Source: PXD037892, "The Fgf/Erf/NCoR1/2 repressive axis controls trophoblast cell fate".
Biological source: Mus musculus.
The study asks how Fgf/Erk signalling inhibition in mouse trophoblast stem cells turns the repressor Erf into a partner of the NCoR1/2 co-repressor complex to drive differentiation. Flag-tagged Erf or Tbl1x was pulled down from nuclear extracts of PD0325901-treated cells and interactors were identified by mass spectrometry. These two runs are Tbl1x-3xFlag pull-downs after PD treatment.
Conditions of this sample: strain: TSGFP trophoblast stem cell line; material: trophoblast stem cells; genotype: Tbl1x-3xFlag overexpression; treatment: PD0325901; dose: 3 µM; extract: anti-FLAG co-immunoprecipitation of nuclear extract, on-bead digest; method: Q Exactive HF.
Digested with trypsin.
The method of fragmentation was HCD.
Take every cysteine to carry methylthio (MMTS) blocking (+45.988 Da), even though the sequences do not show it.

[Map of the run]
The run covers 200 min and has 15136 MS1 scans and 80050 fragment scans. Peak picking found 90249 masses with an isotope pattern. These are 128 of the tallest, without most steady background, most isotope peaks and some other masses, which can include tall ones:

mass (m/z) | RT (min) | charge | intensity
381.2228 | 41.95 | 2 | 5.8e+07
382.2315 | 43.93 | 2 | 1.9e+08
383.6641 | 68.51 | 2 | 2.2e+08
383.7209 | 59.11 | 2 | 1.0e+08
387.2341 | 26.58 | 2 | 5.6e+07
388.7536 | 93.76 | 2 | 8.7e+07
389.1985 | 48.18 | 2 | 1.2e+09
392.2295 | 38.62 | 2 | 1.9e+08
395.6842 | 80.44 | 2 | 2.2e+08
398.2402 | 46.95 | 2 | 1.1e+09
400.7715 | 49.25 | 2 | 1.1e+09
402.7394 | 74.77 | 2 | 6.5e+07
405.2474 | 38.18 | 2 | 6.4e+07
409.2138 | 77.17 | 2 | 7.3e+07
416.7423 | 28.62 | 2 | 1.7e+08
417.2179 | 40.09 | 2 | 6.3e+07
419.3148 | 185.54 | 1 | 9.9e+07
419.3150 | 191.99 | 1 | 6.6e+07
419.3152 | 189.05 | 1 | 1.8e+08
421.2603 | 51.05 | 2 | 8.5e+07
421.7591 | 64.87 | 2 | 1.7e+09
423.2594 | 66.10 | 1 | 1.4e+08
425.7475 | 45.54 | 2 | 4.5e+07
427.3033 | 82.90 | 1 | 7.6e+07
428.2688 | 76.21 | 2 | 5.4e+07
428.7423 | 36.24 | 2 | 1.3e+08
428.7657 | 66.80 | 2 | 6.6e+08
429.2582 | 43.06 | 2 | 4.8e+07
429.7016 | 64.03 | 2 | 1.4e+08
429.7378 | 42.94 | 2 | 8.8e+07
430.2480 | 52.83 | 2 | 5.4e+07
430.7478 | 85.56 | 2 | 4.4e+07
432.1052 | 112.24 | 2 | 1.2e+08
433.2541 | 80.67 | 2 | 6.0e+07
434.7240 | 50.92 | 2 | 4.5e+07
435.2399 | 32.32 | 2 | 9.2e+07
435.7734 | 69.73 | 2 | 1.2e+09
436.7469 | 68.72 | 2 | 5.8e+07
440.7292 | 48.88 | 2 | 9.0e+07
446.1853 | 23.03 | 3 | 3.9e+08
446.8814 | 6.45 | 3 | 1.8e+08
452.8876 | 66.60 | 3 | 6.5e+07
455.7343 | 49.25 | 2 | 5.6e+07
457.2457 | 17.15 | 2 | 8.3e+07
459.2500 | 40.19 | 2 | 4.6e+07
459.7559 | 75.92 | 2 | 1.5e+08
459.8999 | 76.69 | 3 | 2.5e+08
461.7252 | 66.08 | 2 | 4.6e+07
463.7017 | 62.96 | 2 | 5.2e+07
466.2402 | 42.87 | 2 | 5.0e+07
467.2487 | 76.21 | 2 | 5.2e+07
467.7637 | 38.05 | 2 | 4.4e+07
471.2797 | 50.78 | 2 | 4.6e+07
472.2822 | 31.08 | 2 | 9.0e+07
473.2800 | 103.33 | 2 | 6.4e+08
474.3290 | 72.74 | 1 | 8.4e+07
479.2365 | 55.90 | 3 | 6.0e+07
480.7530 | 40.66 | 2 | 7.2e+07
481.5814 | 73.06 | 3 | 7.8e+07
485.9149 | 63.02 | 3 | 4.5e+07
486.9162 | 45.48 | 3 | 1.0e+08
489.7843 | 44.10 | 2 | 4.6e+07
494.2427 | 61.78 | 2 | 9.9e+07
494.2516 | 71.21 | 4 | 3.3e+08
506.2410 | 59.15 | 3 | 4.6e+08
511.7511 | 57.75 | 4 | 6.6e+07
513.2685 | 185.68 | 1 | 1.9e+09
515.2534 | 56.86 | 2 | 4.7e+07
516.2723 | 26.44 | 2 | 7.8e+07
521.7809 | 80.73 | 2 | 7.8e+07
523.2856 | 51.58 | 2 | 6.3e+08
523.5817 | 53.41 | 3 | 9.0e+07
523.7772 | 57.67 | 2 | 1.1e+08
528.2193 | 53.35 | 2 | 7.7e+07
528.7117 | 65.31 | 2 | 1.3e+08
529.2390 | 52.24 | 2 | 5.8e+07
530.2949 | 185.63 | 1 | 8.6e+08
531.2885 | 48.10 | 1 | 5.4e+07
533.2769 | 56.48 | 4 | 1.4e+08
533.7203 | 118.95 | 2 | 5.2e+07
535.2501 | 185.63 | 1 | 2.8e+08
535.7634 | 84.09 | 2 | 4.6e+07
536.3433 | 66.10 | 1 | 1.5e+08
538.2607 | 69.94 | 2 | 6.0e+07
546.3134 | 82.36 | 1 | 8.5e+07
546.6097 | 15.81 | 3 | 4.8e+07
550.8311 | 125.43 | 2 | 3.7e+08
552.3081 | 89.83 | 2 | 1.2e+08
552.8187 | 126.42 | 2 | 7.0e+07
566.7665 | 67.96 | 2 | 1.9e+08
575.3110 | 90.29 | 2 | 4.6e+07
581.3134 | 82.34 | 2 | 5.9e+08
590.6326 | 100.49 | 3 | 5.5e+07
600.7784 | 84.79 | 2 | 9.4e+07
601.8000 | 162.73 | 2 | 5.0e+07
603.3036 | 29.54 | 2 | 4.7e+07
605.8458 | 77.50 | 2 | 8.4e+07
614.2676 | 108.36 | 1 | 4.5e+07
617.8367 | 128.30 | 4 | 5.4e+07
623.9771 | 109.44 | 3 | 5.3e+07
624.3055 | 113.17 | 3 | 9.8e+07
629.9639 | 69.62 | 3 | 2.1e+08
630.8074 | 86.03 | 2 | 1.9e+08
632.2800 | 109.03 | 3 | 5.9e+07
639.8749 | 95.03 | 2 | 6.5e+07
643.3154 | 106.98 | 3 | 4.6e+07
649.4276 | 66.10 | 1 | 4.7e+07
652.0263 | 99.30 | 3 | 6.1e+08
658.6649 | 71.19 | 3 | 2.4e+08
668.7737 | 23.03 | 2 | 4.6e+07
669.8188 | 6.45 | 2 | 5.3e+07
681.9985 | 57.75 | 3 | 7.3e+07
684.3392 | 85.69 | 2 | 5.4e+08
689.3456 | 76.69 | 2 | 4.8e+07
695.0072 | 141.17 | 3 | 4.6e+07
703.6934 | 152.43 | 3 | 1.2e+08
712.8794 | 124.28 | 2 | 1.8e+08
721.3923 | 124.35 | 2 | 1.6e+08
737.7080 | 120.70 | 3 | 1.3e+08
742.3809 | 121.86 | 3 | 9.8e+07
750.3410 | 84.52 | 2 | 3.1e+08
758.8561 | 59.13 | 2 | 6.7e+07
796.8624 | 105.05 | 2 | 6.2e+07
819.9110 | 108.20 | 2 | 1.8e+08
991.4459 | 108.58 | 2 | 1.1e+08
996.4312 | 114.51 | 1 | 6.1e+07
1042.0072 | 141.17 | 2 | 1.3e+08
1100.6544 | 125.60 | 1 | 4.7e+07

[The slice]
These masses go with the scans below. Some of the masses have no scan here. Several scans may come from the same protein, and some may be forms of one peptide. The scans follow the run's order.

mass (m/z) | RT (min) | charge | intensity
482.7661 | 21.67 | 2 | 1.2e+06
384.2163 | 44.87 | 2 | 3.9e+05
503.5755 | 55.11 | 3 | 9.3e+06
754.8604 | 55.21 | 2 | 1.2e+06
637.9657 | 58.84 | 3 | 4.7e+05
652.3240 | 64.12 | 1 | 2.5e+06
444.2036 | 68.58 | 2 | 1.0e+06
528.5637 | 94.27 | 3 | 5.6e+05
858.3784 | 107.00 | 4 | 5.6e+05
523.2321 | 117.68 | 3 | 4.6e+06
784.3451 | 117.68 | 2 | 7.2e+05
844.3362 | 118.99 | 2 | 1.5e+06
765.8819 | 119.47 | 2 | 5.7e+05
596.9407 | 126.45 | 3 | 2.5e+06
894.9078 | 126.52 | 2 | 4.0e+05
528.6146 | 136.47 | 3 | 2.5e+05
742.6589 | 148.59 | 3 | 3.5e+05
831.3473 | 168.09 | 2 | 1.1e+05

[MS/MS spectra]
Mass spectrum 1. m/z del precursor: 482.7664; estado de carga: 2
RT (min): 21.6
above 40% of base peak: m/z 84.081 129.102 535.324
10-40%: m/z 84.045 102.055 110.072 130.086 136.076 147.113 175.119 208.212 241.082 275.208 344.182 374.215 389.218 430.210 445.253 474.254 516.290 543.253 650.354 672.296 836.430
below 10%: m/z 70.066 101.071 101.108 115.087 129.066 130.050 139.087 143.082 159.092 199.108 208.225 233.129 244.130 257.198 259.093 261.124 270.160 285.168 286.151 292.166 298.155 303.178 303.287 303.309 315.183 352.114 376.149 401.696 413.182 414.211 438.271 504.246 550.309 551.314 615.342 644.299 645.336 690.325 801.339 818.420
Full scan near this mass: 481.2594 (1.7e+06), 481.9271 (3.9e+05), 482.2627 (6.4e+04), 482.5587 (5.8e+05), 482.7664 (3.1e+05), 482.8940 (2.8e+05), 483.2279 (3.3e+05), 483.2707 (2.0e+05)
Fragment annotation: 147.113 [y(1) +K], 275.208 [y(2) +K], 438.271 [y(3) +Y], 535.324 [y(4) +P], 650.354 [y(5) +D], 836.430 [y(6) +W], 315.183 [b(2) +KW], 430.210 [b(3) +D], 690.325 [b(5) +PY], 818.420 [b(6) +K], 129.102 [y(1)-H2O], 130.086 [y(1)-NH3], 257.198 [y(2)-H2O], 298.155 [b(2)-NH3], 413.182 [b(3)-NH3], 101.108 [a(1)], 474.254 [parent-NH3++], 376.149 [int. DPY], 389.218 [int. PYK], 504.246 [int. DPYK], 70.066 [imm. P], 84.081 [imm. K-NH3], 136.076 [imm. Y], 159.092 [imm. W]
ID: KWDPYKK
How sure: confident, 99%
Looks chimeric with: RQEEEEEAAAQR (3+), giving 175.119 [y(1)], 285.168 [b(2)], 303.178 [y(2)], 374.215 [y(3)], 414.211 [b(3)], 445.253 [y(4)], 516.290 [y(5)], 543.253 [b(4)], 645.336 [y(6)], 672.296 [b(5)], 801.339 [b(6)]

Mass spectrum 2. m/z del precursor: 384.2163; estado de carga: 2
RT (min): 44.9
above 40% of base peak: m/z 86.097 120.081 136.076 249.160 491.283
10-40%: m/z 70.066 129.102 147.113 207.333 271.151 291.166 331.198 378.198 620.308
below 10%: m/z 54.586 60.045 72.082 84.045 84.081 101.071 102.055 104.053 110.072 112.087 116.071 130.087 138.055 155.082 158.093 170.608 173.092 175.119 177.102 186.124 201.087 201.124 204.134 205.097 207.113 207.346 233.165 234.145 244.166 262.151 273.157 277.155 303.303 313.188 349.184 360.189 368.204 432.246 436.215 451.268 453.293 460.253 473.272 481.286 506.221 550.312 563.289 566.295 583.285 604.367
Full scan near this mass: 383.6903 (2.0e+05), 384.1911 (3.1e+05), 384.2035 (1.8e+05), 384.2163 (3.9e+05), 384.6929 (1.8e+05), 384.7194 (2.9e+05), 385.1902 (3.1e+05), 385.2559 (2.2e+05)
Fragment annotation: 147.113 [y(1) +K], 204.134 [y(2) +G], 291.166 [y(3) +S], 378.198 [y(4) +S], 491.283 [y(5) +L], 604.367 [y(6) +I], 277.155 [b(2) +YI], 129.102 [y(1)-H2O], 130.087 [y(1)-NH3], 186.124 [y(2)-H2O], 273.157 [y(3)-H2O], 360.189 [y(4)-H2O], 473.272 [y(5)-H2O], 249.160 [a(2)], 201.124 [int. LS], 60.045 [imm. S], 84.081 [imm. K-NH3], 86.097 [imm. L/I], 136.076 [imm. Y]
ID: YILSSGK
How sure: fairly confident, 90%
Looks chimeric with: FGMTPSK (2+), giving 205.097 [b(2)], 234.145 [y(2)], 331.198 [y(3)], 432.246 [y(4)], 563.289 [y(5)], 620.308 [y(6)]

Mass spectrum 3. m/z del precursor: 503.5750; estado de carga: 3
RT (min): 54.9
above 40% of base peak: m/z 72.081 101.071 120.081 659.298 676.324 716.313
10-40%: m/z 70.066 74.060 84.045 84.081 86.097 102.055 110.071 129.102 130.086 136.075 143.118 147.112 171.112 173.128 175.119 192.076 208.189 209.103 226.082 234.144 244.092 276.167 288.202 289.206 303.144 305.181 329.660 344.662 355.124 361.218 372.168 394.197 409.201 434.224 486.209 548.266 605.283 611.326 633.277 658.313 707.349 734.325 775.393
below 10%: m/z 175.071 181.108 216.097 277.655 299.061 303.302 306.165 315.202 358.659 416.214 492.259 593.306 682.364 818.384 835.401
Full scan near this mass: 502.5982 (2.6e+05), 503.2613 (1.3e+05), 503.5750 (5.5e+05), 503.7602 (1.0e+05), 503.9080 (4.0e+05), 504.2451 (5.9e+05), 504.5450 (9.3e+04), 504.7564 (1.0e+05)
Fragment annotation: 147.112 [y(1) +K], 74.060 [y(1)++], 234.144 [y(2) +S], 305.181 [y(3) +A], 434.224 [y(4) +E], 548.266 [y(5) +N], 676.324 [y(6) +Q], 775.393 [y(7) +V], 209.103 [b(2) +AH], 372.168 [b(3) +Y], 486.209 [b(5) +GG], 633.277 [b(6) +F], 734.325 [b(7) +T], 129.102 [y(1)-H2O], 130.086 [y(1)-NH3], 416.214 [y(4)-H2O], 658.313 [y(6)-H2O], 659.298 [y(6)-NH3], 329.660 [y(6)-H2O++], 716.313 [b(7)-H2O], 358.659 [b(7)-H2O++], 181.108 [a(2)], 605.283 [a(6)], 216.097 [int. NE-CO], 226.082 [int. NE-H2O], 244.092 [int. NE], 72.081 [imm. V], 84.045 [imm. E-H2O], 84.081 [imm. K-NH3], 101.071 [imm. Q], 102.055 [imm. E], 110.071 [imm. H], 120.081 [imm. F], 136.075 [imm. Y]
ID: AHYGGFTVQNEASK
How sure: confident, 99%

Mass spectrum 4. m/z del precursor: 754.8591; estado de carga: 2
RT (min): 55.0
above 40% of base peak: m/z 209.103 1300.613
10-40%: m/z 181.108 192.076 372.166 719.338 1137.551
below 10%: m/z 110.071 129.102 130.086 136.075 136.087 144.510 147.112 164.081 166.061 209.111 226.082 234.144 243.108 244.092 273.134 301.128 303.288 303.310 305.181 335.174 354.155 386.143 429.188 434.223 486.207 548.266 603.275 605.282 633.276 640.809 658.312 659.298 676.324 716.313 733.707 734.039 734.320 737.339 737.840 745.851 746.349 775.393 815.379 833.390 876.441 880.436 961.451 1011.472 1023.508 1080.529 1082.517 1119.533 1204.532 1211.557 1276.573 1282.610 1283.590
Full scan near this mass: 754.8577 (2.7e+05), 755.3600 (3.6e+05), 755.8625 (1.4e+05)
The same neutral mass as scan 3, in a different charge state and at about the same time. Shared peaks include that scan's b(7), y(1), y(2), y(3), y(4), y(5), y(6) and y(7).
Fragment annotation: 147.112 [y(1) +K], 234.144 [y(2) +S], 305.181 [y(3) +A], 434.223 [y(4) +E], 548.266 [y(5) +N], 676.324 [y(6) +Q], 775.393 [y(7) +V], 876.441 [y(8) +T], 1023.508 [y(9) +F], 1080.529 [y(10) +G], 1137.551 [y(11) +G], 1300.613 [y(12) +Y], 719.338 [y(13)++ +H], 209.103 [b(2) +AH], 372.166 [b(3) +Y], 429.188 [b(4) +G], 486.207 [b(5) +G], 633.276 [b(6) +F], 734.320 [b(7) +T], 833.390 [b(8) +V], 961.451 [b(9) +Q], 1204.532 [b(11) +NE], 129.102 [y(1)-H2O], 130.086 [y(1)-NH3], 658.312 [y(6)-H2O], 659.298 [y(6)-NH3], 1119.533 [y(11)-H2O], 1282.610 [y(12)-H2O], 1283.590 [y(12)-NH3], 354.155 [b(3)-H2O], 716.313 [b(7)-H2O], 815.379 [b(8)-H2O], 181.108 [a(2)], 605.282 [a(6)], 745.851 [parent-H2O++], 746.349 [parent-NH3++], 226.082 [int. NE-H2O], 243.108 [int. QN], 244.092 [int. NE], 273.134 [int. HY-CO], 301.128 [int. HY], 110.071 [imm. H], 136.075 [imm. Y]
ID: AHYGGFTVQNEASK
How sure: confident, 99%

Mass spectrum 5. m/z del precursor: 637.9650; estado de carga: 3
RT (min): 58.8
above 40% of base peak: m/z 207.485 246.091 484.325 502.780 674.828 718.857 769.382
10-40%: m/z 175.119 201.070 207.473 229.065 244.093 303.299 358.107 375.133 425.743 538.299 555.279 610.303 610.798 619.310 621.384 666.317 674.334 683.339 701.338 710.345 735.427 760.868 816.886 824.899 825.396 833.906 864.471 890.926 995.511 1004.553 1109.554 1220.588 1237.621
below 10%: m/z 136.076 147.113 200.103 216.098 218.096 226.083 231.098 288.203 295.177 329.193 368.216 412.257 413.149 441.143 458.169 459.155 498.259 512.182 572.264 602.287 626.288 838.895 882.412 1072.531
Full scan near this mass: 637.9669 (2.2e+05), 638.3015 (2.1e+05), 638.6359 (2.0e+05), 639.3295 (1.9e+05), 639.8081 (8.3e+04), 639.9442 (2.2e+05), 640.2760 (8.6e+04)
Fragment annotation: 175.119 [y(1) +R], 288.203 [y(2) +I], 484.325 [y(4) +PV], 621.384 [y(5) +H], 735.427 [y(6) +N], 368.216 [y(6)++], 864.471 [y(7) +E], 995.511 [y(8) +M], 498.259 [y(8)++], 1109.554 [y(9) +N], 555.279 [y(9)++], 1237.621 [y(10) +Q], 619.310 [y(10)++], 683.339 [y(11)++ +Q], 718.857 [y(12)++ +A], 769.382 [y(13)++ +T], 833.906 [y(14)++ +E], 890.926 [y(15)++ +N], 246.091 [b(2) +MN], 375.133 [b(3) +E], 1220.588 [y(10)-NH3], 610.303 [y(10)-H2O++], 610.798 [y(10)-NH3++], 674.334 [y(11)-H2O++], 674.828 [y(11)-NH3++], 710.345 [y(12)-NH3++], 760.868 [y(13)-NH3++], 824.899 [y(14)-H2O++], 825.396 [y(14)-NH3++], 882.412 [y(15)-NH3++], 229.065 [b(2)-NH3], 358.107 [b(3)-NH3], 458.169 [b(4)-H2O], 459.155 [b(4)-NH3], 218.096 [a(2)], 200.103 [int. AQ], 216.098 [int. NE-CO], 226.083 [int. NE-H2O], 231.098 [int. ET], 244.093 [int. NE]
ID: MNETAQQNMENHPVIR
How sure: confident, 99%

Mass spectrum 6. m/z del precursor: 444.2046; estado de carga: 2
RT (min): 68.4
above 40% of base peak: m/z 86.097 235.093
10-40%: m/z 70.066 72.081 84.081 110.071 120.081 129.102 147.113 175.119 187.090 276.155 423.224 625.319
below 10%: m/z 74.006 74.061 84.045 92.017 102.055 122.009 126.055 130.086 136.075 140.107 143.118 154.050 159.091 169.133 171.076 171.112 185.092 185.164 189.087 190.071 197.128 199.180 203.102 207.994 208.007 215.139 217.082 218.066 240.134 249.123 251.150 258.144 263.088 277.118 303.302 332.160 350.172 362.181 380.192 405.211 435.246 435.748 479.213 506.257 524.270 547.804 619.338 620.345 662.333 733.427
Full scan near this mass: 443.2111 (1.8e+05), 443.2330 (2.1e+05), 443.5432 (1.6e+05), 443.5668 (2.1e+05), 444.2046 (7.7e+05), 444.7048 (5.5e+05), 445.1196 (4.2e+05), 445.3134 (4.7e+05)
Fragment annotation: 147.113 [y(1) +K], 276.155 [y(2) +E], 423.224 [y(3) +F], 524.270 [y(4) +T], 625.319 [y(5) +T], 263.088 [b(2) +CI], 129.102 [y(1)-H2O], 130.086 [y(1)-NH3], 258.144 [y(2)-H2O], 405.211 [y(3)-H2O], 506.257 [y(4)-H2O], 122.009 [a(1)], 235.093 [a(2)], 185.092 [int. TT-H2O], 197.128 [int. IT-H2O], 203.102 [int. TT], 215.139 [int. IT], 249.123 [int. TF], 277.118 [int. FE], 332.160 [int. TTF-H2O], 350.172 [int. TTF], 479.213 [int. TTFE], 74.061 [imm. T], 84.045 [imm. E-H2O], 84.081 [imm. K-NH3], 86.097 [imm. L/I], 102.055 [imm. E], 120.081 [imm. F]
ID: CITTFEK
How sure: confident, 99%

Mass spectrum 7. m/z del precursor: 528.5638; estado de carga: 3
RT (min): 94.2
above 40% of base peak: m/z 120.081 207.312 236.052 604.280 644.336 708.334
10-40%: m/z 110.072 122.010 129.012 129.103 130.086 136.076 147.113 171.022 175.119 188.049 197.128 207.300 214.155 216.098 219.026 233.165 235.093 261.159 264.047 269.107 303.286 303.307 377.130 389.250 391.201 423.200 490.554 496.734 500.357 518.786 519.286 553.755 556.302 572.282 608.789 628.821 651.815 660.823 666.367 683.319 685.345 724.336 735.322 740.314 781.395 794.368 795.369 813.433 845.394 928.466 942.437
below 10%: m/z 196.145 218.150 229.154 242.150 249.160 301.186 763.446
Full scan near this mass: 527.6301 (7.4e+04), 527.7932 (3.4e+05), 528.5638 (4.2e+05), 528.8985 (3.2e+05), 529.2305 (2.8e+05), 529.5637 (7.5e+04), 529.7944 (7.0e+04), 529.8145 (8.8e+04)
Fragment annotation: 175.119 [y(1) +R], 389.250 [y(3) +LT], 708.334 [y(6) +GM[Oxidation]D], 845.394 [y(7) +H], 423.200 [y(7)++], 496.734 [y(8)++ +F], 553.755 [y(9)++ +N], 604.280 [y(10)++ +T], 660.823 [y(11)++ +L], 735.322 [y(12)++ +C], 264.047 [b(2) +NC], 377.130 [b(3) +L], 644.336 [y(6)-CH4SO], 781.395 [y(7)-CH4SO], 391.201 [y(7)-CH4SO++], 928.466 [y(8)-CH4SO], 572.282 [y(10)-CH4SO++], 628.821 [y(11)-CH4SO++], 651.815 [y(11)-H2O++], 236.052 [a(2)], 110.072 [imm. H], 120.081 [imm. F]
ID: NCLTNFHGM[Oxidation]DLTR
How sure: confident, 99%

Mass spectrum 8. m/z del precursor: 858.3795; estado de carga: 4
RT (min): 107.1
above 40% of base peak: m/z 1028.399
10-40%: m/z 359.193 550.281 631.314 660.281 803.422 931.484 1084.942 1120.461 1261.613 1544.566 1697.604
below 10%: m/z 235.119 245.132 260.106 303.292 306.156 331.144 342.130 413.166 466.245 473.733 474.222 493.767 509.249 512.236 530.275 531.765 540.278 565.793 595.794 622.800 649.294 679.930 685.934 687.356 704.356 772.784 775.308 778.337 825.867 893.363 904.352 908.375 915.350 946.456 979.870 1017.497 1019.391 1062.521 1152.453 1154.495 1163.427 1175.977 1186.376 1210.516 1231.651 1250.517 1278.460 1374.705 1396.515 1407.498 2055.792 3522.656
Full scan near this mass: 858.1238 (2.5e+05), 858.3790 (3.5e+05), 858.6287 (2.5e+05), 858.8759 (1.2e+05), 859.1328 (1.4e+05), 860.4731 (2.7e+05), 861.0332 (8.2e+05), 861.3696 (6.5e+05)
Fragment annotation: 359.193 [y(3) +PDK], 474.222 [y(4) +D], 660.281 [y(6) +GE], 775.308 [y(7) +D], 904.352 [y(8) +E], 1019.391 [y(9) +D], 1163.427 [y(11) +SG], 1278.460 [y(12) +D], 1407.498 [y(13) +E], 1544.566 [y(14) +H], 772.784 [y(14)++], 915.350 [y(17)++ +DAV], 979.870 [y(18)++ +E], 2055.792 [y(19) +P], 1028.399 [y(19)++], 685.934 [y(19)+++], 1084.942 [y(20)++ +I], 1120.461 [y(21)++ +A], 245.132 [b(2) +ML], 550.281 [b(5) +PHA], 704.356 [b(7) +PG], 803.422 [b(8) +V], 931.484 [b(9) +Q], 466.245 [b(9)++], 1062.521 [b(10) +M], 531.765 [b(10)++], 595.794 [b(11)++ +Q], 1261.613 [b(12) +A], 631.314 [b(12)++], 1374.705 [b(13) +I], 1175.977 [y(22)-NH3++], 622.800 [b(12)-NH3++], 235.119 [int. PH], 260.106 [int. QM], 306.156 [int. PHA], 331.144 [int. MQA], 342.130 [int. PED], 413.166 [int. PEDA], 512.236 [int. PEDAV], 649.294 [int. PEDAVH]
ID: MLPHAPGVQMQAIPEDAVHEDSGDEDGEDPDK at M+1
How sure: confident, 99%

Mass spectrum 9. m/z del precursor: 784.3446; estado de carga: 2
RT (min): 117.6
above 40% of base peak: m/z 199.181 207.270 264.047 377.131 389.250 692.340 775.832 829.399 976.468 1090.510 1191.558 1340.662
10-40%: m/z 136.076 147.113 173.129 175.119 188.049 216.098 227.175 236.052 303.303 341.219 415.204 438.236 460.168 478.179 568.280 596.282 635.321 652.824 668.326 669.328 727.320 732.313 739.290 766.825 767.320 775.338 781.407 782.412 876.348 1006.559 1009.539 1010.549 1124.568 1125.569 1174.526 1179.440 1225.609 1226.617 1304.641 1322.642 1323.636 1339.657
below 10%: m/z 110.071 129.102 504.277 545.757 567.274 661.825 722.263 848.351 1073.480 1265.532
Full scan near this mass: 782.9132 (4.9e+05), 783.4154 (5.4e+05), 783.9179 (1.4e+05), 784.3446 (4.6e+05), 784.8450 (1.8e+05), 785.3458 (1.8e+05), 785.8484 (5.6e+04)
Relative to scan 7, the neutral mass is about 15.99 Da lighter. The peaks in common include that scan's b(2), b(3), y(1) and y(3). Shifted by that mass, divided by the ion's charge: that scan's y(6) to 692.340, y(7) to 829.399, y(7)++ to 415.204, y(9)++ to 545.757, y(10)++ to 596.282.
Fragment annotation: 175.119 [y(1) +R], 389.250 [y(3) +LT], 504.277 [y(4) +D], 635.321 [y(5) +M], 692.340 [y(6) +G], 829.399 [y(7) +H], 415.204 [y(7)++], 976.468 [y(8) +F], 1090.510 [y(9) +N], 545.757 [y(9)++], 1191.558 [y(10) +T], 596.282 [y(10)++], 1304.641 [y(11) +L], 652.824 [y(11)++], 727.320 [y(12)++ +C], 264.047 [b(2) +NC], 377.131 [b(3) +L], 478.179 [b(4) +T], 739.290 [b(6) +NF], 876.348 [b(7) +H], 1179.440 [b(10) +GMD], 1073.480 [y(9)-NH3], 1174.526 [y(10)-NH3], 460.168 [b(4)-H2O], 722.263 [b(6)-NH3], 236.052 [a(2)], 848.351 [a(7)], 775.338 [parent-H2O++], 775.832 [parent-NH3++], 216.098 [int. TN], 110.071 [imm. H]
ID: NCLTNFHGMDLTR
How sure: confident, 99%
Looks chimeric with: IINTDNLLTEYQK (2+), giving 147.113 [y(1)], 227.175 [b(2)], 341.219 [b(3)], 438.236 [y(3)], 567.274 [y(4)], 668.326 [y(5)], 781.407 [y(6)]

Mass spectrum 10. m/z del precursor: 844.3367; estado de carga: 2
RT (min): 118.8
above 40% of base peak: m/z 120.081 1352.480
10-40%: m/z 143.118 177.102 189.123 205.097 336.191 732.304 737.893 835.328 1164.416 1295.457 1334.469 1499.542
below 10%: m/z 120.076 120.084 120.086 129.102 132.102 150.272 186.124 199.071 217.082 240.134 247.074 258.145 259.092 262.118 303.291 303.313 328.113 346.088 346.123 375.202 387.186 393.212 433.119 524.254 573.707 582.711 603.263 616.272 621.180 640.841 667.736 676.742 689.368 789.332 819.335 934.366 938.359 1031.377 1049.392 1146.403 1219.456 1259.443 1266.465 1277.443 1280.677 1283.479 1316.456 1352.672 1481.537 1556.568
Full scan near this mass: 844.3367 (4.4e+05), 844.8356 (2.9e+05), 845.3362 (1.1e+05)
Fragment annotation: 132.102 [y(1) +L], 189.123 [y(2) +G], 336.191 [y(3) +F], 393.212 [y(4) +G], 524.254 [y(5) +M], 258.145 [b(2) +KE], 387.186 [b(3) +E], 603.263 [b(5) +SE], 732.304 [b(6) +E], 819.335 [b(7) +S], 934.366 [b(8) +D], 1049.392 [b(9) +D], 1164.416 [b(10) +D], 582.711 [b(10)++], 1295.457 [b(11) +M], 1352.480 [b(12) +G], 676.742 [b(12)++], 1499.542 [b(13) +F], 1556.568 [b(14) +G], 375.202 [y(4)-H2O], 938.359 [y(9)-H2O], 1283.479 [y(12)-H2O], 240.134 [b(2)-H2O], 1031.377 [b(9)-H2O], 1146.403 [b(10)-H2O], 573.707 [b(10)-H2O++], 1277.443 [b(11)-H2O], 1334.469 [b(12)-H2O], 667.736 [b(12)-H2O++], 1481.537 [b(13)-H2O], 835.328 [parent-H2O++], 177.102 [int. GF-CO], 199.071 [int. ES-H2O], 205.097 [int. GF], 217.082 [int. ES], 247.074 [int. DM], 259.092 [int. EE], 262.118 [int. GFG], 328.113 [int. EES-H2O], 346.088 [int. DDD], 346.123 [int. EES], 433.119 [int. SDDD], 120.081 [imm. F]
ID: KEESEESDDDMGFGL
How sure: confident, 99%

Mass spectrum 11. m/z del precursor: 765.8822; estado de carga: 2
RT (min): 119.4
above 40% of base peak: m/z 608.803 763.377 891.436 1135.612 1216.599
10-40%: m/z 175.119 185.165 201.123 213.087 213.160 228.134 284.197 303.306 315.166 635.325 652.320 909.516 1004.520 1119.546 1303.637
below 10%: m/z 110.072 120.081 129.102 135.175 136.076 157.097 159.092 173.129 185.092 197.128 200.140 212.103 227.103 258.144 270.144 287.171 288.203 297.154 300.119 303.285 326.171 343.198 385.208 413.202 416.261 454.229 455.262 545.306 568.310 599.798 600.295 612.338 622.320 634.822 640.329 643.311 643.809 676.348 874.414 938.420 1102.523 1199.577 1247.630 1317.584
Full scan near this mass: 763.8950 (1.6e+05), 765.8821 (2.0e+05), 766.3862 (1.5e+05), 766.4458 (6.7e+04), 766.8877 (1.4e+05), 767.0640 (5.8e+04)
Fragment annotation: 175.119 [y(1) +R], 288.203 [y(2) +I], 416.261 [y(3) +Q], 545.306 [y(4) +E], 676.348 [y(5) +M], 763.377 [y(6) +S], 891.436 [y(7) +Q], 1004.520 [y(8) +L], 1119.546 [y(9) +D], 1216.599 [y(10) +P], 608.803 [y(10)++], 1303.637 [y(11) +S], 652.320 [y(11)++], 228.134 [b(3) +GGL], 315.166 [b(4) +S], 640.329 [b(7) +PDL], 874.414 [y(7)-NH3], 1102.523 [y(9)-NH3], 1199.577 [y(10)-NH3], 599.798 [y(10)-H2O++], 600.295 [y(10)-NH3++], 643.311 [y(11)-H2O++], 643.809 [y(11)-NH3++], 297.154 [b(4)-H2O], 622.320 [b(7)-H2O], 200.140 [a(3)], 287.171 [a(4)], 612.338 [a(7)], 157.097 [int. SP-CO], 173.129 [int. LS-CO], 185.092 [int. SP], 201.123 [int. LS], 213.087 [int. PD], 258.144 [int. GLS], 300.119 [int. SPD], 326.171 [int. PDL], 413.202 [int. LSPD], 454.229 [int. PDLQ]
ID: GGLSPDLQSMEQIR
How sure: confident, 99%

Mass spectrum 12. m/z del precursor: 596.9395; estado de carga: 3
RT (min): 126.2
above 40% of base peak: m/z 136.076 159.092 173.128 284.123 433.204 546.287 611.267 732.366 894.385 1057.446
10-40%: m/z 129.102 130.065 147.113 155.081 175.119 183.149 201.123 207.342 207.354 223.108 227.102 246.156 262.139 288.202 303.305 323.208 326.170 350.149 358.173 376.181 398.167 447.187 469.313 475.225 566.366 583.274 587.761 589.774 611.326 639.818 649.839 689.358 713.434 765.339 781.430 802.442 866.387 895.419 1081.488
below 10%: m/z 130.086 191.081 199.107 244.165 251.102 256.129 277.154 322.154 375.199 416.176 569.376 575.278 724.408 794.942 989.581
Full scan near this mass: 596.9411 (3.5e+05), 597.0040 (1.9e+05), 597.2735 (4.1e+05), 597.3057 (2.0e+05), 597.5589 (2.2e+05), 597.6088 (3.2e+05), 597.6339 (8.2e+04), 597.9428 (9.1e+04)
Fragment annotation: 147.113 [y(1) +K], 262.139 [y(2) +D], 376.181 [y(3) +N], 433.204 [y(4) +G], 546.287 [y(5) +L], 732.366 [y(6) +W], 1081.488 [y(9) +GEY], 589.774 [y(10)++ +P], 611.267 [b(5)], 765.339 [b(7) +PG], 894.385 [b(8) +E], 1057.446 [b(9) +Y], 129.102 [y(1)-H2O], 130.086 [y(1)-NH3], 358.173 [y(3)-H2O], 416.176 [y(4)-NH3], 583.274 [a(5)], 866.387 [a(8)], 155.081 [int. PG], 284.123 [int. PGE], 322.154 [int. YW-CO], 350.149 [int. YW], 447.187 [int. PGEY], 136.076 [imm. Y], 159.092 [imm. W]
ID: KYCGLPGEYWLGNDK
How sure: confident, 99%

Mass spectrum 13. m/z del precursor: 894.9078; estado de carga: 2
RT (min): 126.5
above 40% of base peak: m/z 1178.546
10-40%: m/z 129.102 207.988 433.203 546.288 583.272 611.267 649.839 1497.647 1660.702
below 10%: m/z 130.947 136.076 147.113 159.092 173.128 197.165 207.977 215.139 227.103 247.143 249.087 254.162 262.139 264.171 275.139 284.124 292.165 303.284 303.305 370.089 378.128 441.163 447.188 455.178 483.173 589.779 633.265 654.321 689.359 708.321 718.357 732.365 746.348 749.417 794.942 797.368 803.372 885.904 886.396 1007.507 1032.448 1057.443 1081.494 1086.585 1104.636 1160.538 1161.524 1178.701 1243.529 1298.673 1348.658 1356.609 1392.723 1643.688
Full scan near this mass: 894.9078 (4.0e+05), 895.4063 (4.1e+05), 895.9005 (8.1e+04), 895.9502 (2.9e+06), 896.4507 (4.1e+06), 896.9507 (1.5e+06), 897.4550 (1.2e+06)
Same neutral mass as scan 12, in a different charge state and at about the same time. Recurring here: scan 12's b(9), y(1), y(2), y(4), y(5), y(6), y(9) and y(10)++.
Fragment annotation: 147.113 [y(1) +K], 262.139 [y(2) +D], 433.203 [y(4) +GN], 546.288 [y(5) +L], 732.365 [y(6) +W], 1081.494 [y(9) +GEY], 1178.546 [y(10) +P], 589.779 [y(10)++], 1348.658 [y(12) +GL], 1497.647 [y(13) +C], 1660.702 [y(14) +Y], 292.165 [b(2) +KY], 441.163 [b(3) +C], 611.267 [b(5) +GL], 708.321 [b(6) +P], 1057.443 [b(9) +GEY], 1243.529 [b(10) +W], 1356.609 [b(11) +L], 129.102 [y(1)-H2O], 1160.538 [y(10)-H2O], 1161.524 [y(10)-NH3], 1643.688 [y(14)-NH3], 275.139 [b(2)-NH3], 264.171 [a(2)], 583.272 [a(5)], 885.904 [parent-H2O++], 886.396 [parent-NH3++], 284.124 [int. PGE], 370.089 [int. YCG], 447.188 [int. PGEY], 483.173 [int. YCGL], 633.265 [int. PGEYW], 746.348 [int. PGEYWL], 136.076 [imm. Y], 159.092 [imm. W]
ID: KYCGLPGEYWLGNDK
How sure: confident, 99%

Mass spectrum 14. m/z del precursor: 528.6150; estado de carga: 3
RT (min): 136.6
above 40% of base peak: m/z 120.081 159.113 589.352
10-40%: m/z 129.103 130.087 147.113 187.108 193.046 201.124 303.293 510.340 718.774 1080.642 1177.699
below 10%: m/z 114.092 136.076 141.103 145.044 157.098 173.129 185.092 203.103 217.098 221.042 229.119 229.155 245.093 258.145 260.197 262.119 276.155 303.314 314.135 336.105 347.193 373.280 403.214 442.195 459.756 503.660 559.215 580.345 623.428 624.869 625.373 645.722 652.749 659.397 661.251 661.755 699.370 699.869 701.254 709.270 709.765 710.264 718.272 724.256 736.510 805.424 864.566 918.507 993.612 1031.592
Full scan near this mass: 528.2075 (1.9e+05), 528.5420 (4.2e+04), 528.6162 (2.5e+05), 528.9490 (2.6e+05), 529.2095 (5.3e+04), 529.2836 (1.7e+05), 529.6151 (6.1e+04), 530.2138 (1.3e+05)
Fragment annotation: 147.113 [y(1) +K], 260.197 [y(2) +I], 373.280 [y(3) +L], 510.340 [y(4) +H], 623.428 [y(5) +L], 736.510 [y(6) +L], 864.566 [y(7) +Q], 993.612 [y(8) +E], 1080.642 [y(9) +S], 1177.699 [y(10) +P], 589.352 [y(10)++], 624.869 [y(11)++ +A], 699.370 [y(12)++ +C], 187.108 [b(2) +SV], 336.105 [b(3) +C], 129.103 [y(1)-H2O], 130.087 [y(1)-NH3], 580.345 [y(10)-H2O++], 159.113 [a(2)], 157.098 [int. PS-CO], 185.092 [int. PS], 193.046 [int. CA-CO], 221.042 [int. CA], 314.135 [int. PSE], 442.195 [int. PSEQ], 625.373 [y(11)++ iso1], 699.869 [y(12)++ iso1]
ID: SVCAPSEQLLHLIK
How sure: confident, 99%

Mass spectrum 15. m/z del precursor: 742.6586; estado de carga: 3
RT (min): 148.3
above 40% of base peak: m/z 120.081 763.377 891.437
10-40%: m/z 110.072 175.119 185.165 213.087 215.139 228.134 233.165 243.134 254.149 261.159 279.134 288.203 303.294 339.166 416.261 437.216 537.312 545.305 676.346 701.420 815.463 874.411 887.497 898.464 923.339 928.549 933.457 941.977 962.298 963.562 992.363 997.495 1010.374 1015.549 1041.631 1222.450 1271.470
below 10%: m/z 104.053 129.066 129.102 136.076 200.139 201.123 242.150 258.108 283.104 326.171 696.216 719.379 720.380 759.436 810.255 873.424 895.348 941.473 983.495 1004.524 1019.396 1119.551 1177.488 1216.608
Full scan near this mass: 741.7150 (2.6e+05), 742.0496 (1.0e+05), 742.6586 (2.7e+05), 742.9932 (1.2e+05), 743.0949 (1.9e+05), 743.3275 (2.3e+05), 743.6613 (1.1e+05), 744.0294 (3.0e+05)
Against scan 11, the neutral mass is about 695.20 Da heavier. Shared peaks include scan 11's y(3), y(4), y(5), y(6), y(7), y(8), y(9) and y(10). Moved by the same mass: that scan's b(3) to 923.339 (b(8) here), b(4) to 1010.374 (b(9) here).
Fragment annotation: 175.119 [y(1) +R], 288.203 [y(2) +I], 416.261 [y(3) +Q], 545.305 [y(4) +E], 676.346 [y(5) +M], 763.377 [y(6) +S], 891.437 [y(7) +Q], 1004.524 [y(8) +L], 1119.551 [y(9) +D], 1216.608 [y(10) +P], 261.159 [b(2) +IF], 696.216 [b(5) +CCH], 810.255 [b(7) +GG], 923.339 [b(8) +L], 1010.374 [b(9) +S], 1222.450 [b(11) +PD], 873.424 [y(7)-H2O], 874.411 [y(7)-NH3], 437.216 [y(7)-H2O++], 992.363 [b(9)-H2O], 233.165 [a(2)], 895.348 [a(8)], 201.123 [int. LS], 213.087 [int. PD], 228.134 [int. GGL], 242.150 [int. LQ], 258.108 [int. EQ], 326.171 [int. PDL], 104.053 [imm. M], 110.072 [imm. H], 120.081 [imm. F]
ID: IFCCHGGLSPDLQSMEQIR
How sure: confident, 99%

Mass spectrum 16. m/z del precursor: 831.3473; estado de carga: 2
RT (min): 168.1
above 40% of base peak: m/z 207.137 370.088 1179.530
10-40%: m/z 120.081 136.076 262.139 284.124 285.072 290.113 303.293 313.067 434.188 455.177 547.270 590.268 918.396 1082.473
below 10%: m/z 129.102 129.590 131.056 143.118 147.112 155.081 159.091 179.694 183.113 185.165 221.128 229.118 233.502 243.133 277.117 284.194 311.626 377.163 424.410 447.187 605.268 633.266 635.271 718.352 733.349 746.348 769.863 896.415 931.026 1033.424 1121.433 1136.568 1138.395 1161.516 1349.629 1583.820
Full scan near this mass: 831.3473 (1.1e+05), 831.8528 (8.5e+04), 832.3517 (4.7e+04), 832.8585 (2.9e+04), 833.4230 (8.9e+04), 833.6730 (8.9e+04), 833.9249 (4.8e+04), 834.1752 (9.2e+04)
Fragment annotation: 147.112 [y(1) +K], 262.139 [y(2) +D], 377.163 [y(3) +N[Deamidated]], 434.188 [y(4) +G], 547.270 [y(5) +L], 733.349 [y(6) +W], 896.415 [y(7) +Y], 1082.473 [y(9) +GE], 1179.530 [y(10) +P], 590.268 [y(10)++], 1349.629 [y(12) +GL], 313.067 [b(2) +YC], 370.088 [b(3) +G], 129.102 [y(1)-H2O], 1161.516 [y(10)-H2O], 285.072 [a(2)], 155.081 [int. PG], 284.124 [int. PGE], 447.187 [int. PGEY], 633.266 [int. PGEYW], 746.348 [int. PGEYWL], 136.076 [imm. Y], 159.091 [imm. W]
ID: YCGLPGEYWLGN[Deamidated]DK
How sure: fairly confident, 90%

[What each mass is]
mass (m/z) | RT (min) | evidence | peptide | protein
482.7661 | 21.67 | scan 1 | KWDPYKK | Fgb
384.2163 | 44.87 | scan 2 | YILSSGK | Cstf1
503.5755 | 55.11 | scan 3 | AHYGGFTVQNEASK | Fgb
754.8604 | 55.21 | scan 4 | AHYGGFTVQNEASK | Fgb
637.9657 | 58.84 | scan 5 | MNETAQQNMENHPVIR | Cstf1
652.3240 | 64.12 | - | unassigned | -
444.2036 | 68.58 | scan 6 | CITTFEK | Cstf1
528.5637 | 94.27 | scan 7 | NCLTNFHGM[Oxidation]DLTR | Rps3a
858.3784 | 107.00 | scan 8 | MLPHAPGVQMQAIPEDAVHEDSGDEDGEDPDK at M+1 | Hdac2
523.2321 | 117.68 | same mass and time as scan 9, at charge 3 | NCLTNFHGMDLTR | Rps3a
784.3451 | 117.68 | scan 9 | NCLTNFHGMDLTR | Rps3a
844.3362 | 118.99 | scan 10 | KEESEESDDDMGFGL | Rplp2
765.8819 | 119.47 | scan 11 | GGLSPDLQSMEQIR | Ppp1ca (or a close relative)
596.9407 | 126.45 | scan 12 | KYCGLPGEYWLGNDK | Fgb
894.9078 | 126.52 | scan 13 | KYCGLPGEYWLGNDK | Fgb
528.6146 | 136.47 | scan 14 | SVCAPSEQLLHLIK | Cstf1
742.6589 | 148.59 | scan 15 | IFCCHGGLSPDLQSMEQIR | Ppp1ca (or a close relative)
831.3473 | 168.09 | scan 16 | YCGLPGEYWLGN[Deamidated]DK | Fgb

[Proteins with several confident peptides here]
- Scans 1, 3, 4, 12, 13 and 16: 4 peptides of Fibrinogen beta chain (Fgb, Q8K0E8). These scans cover residues 285-291, 304-318 and 344-357 of its 481 residues.
- Scans 2, 5, 6 and 14: 4 peptides of Cleavage stimulation factor subunit 1 (Cstf1, Q99LC2). These scans cover residues 42-55, 152-167, 296-302 and 320-326 of its 431 residues.
- Scans 11 and 15: 2 peptides of Serine/threonine-protein phosphatase PP1-alpha catalytic subunit (Ppp1ca, P62137). These scans cover residues 169-187 of its 330 residues. Each could also come from a close relative.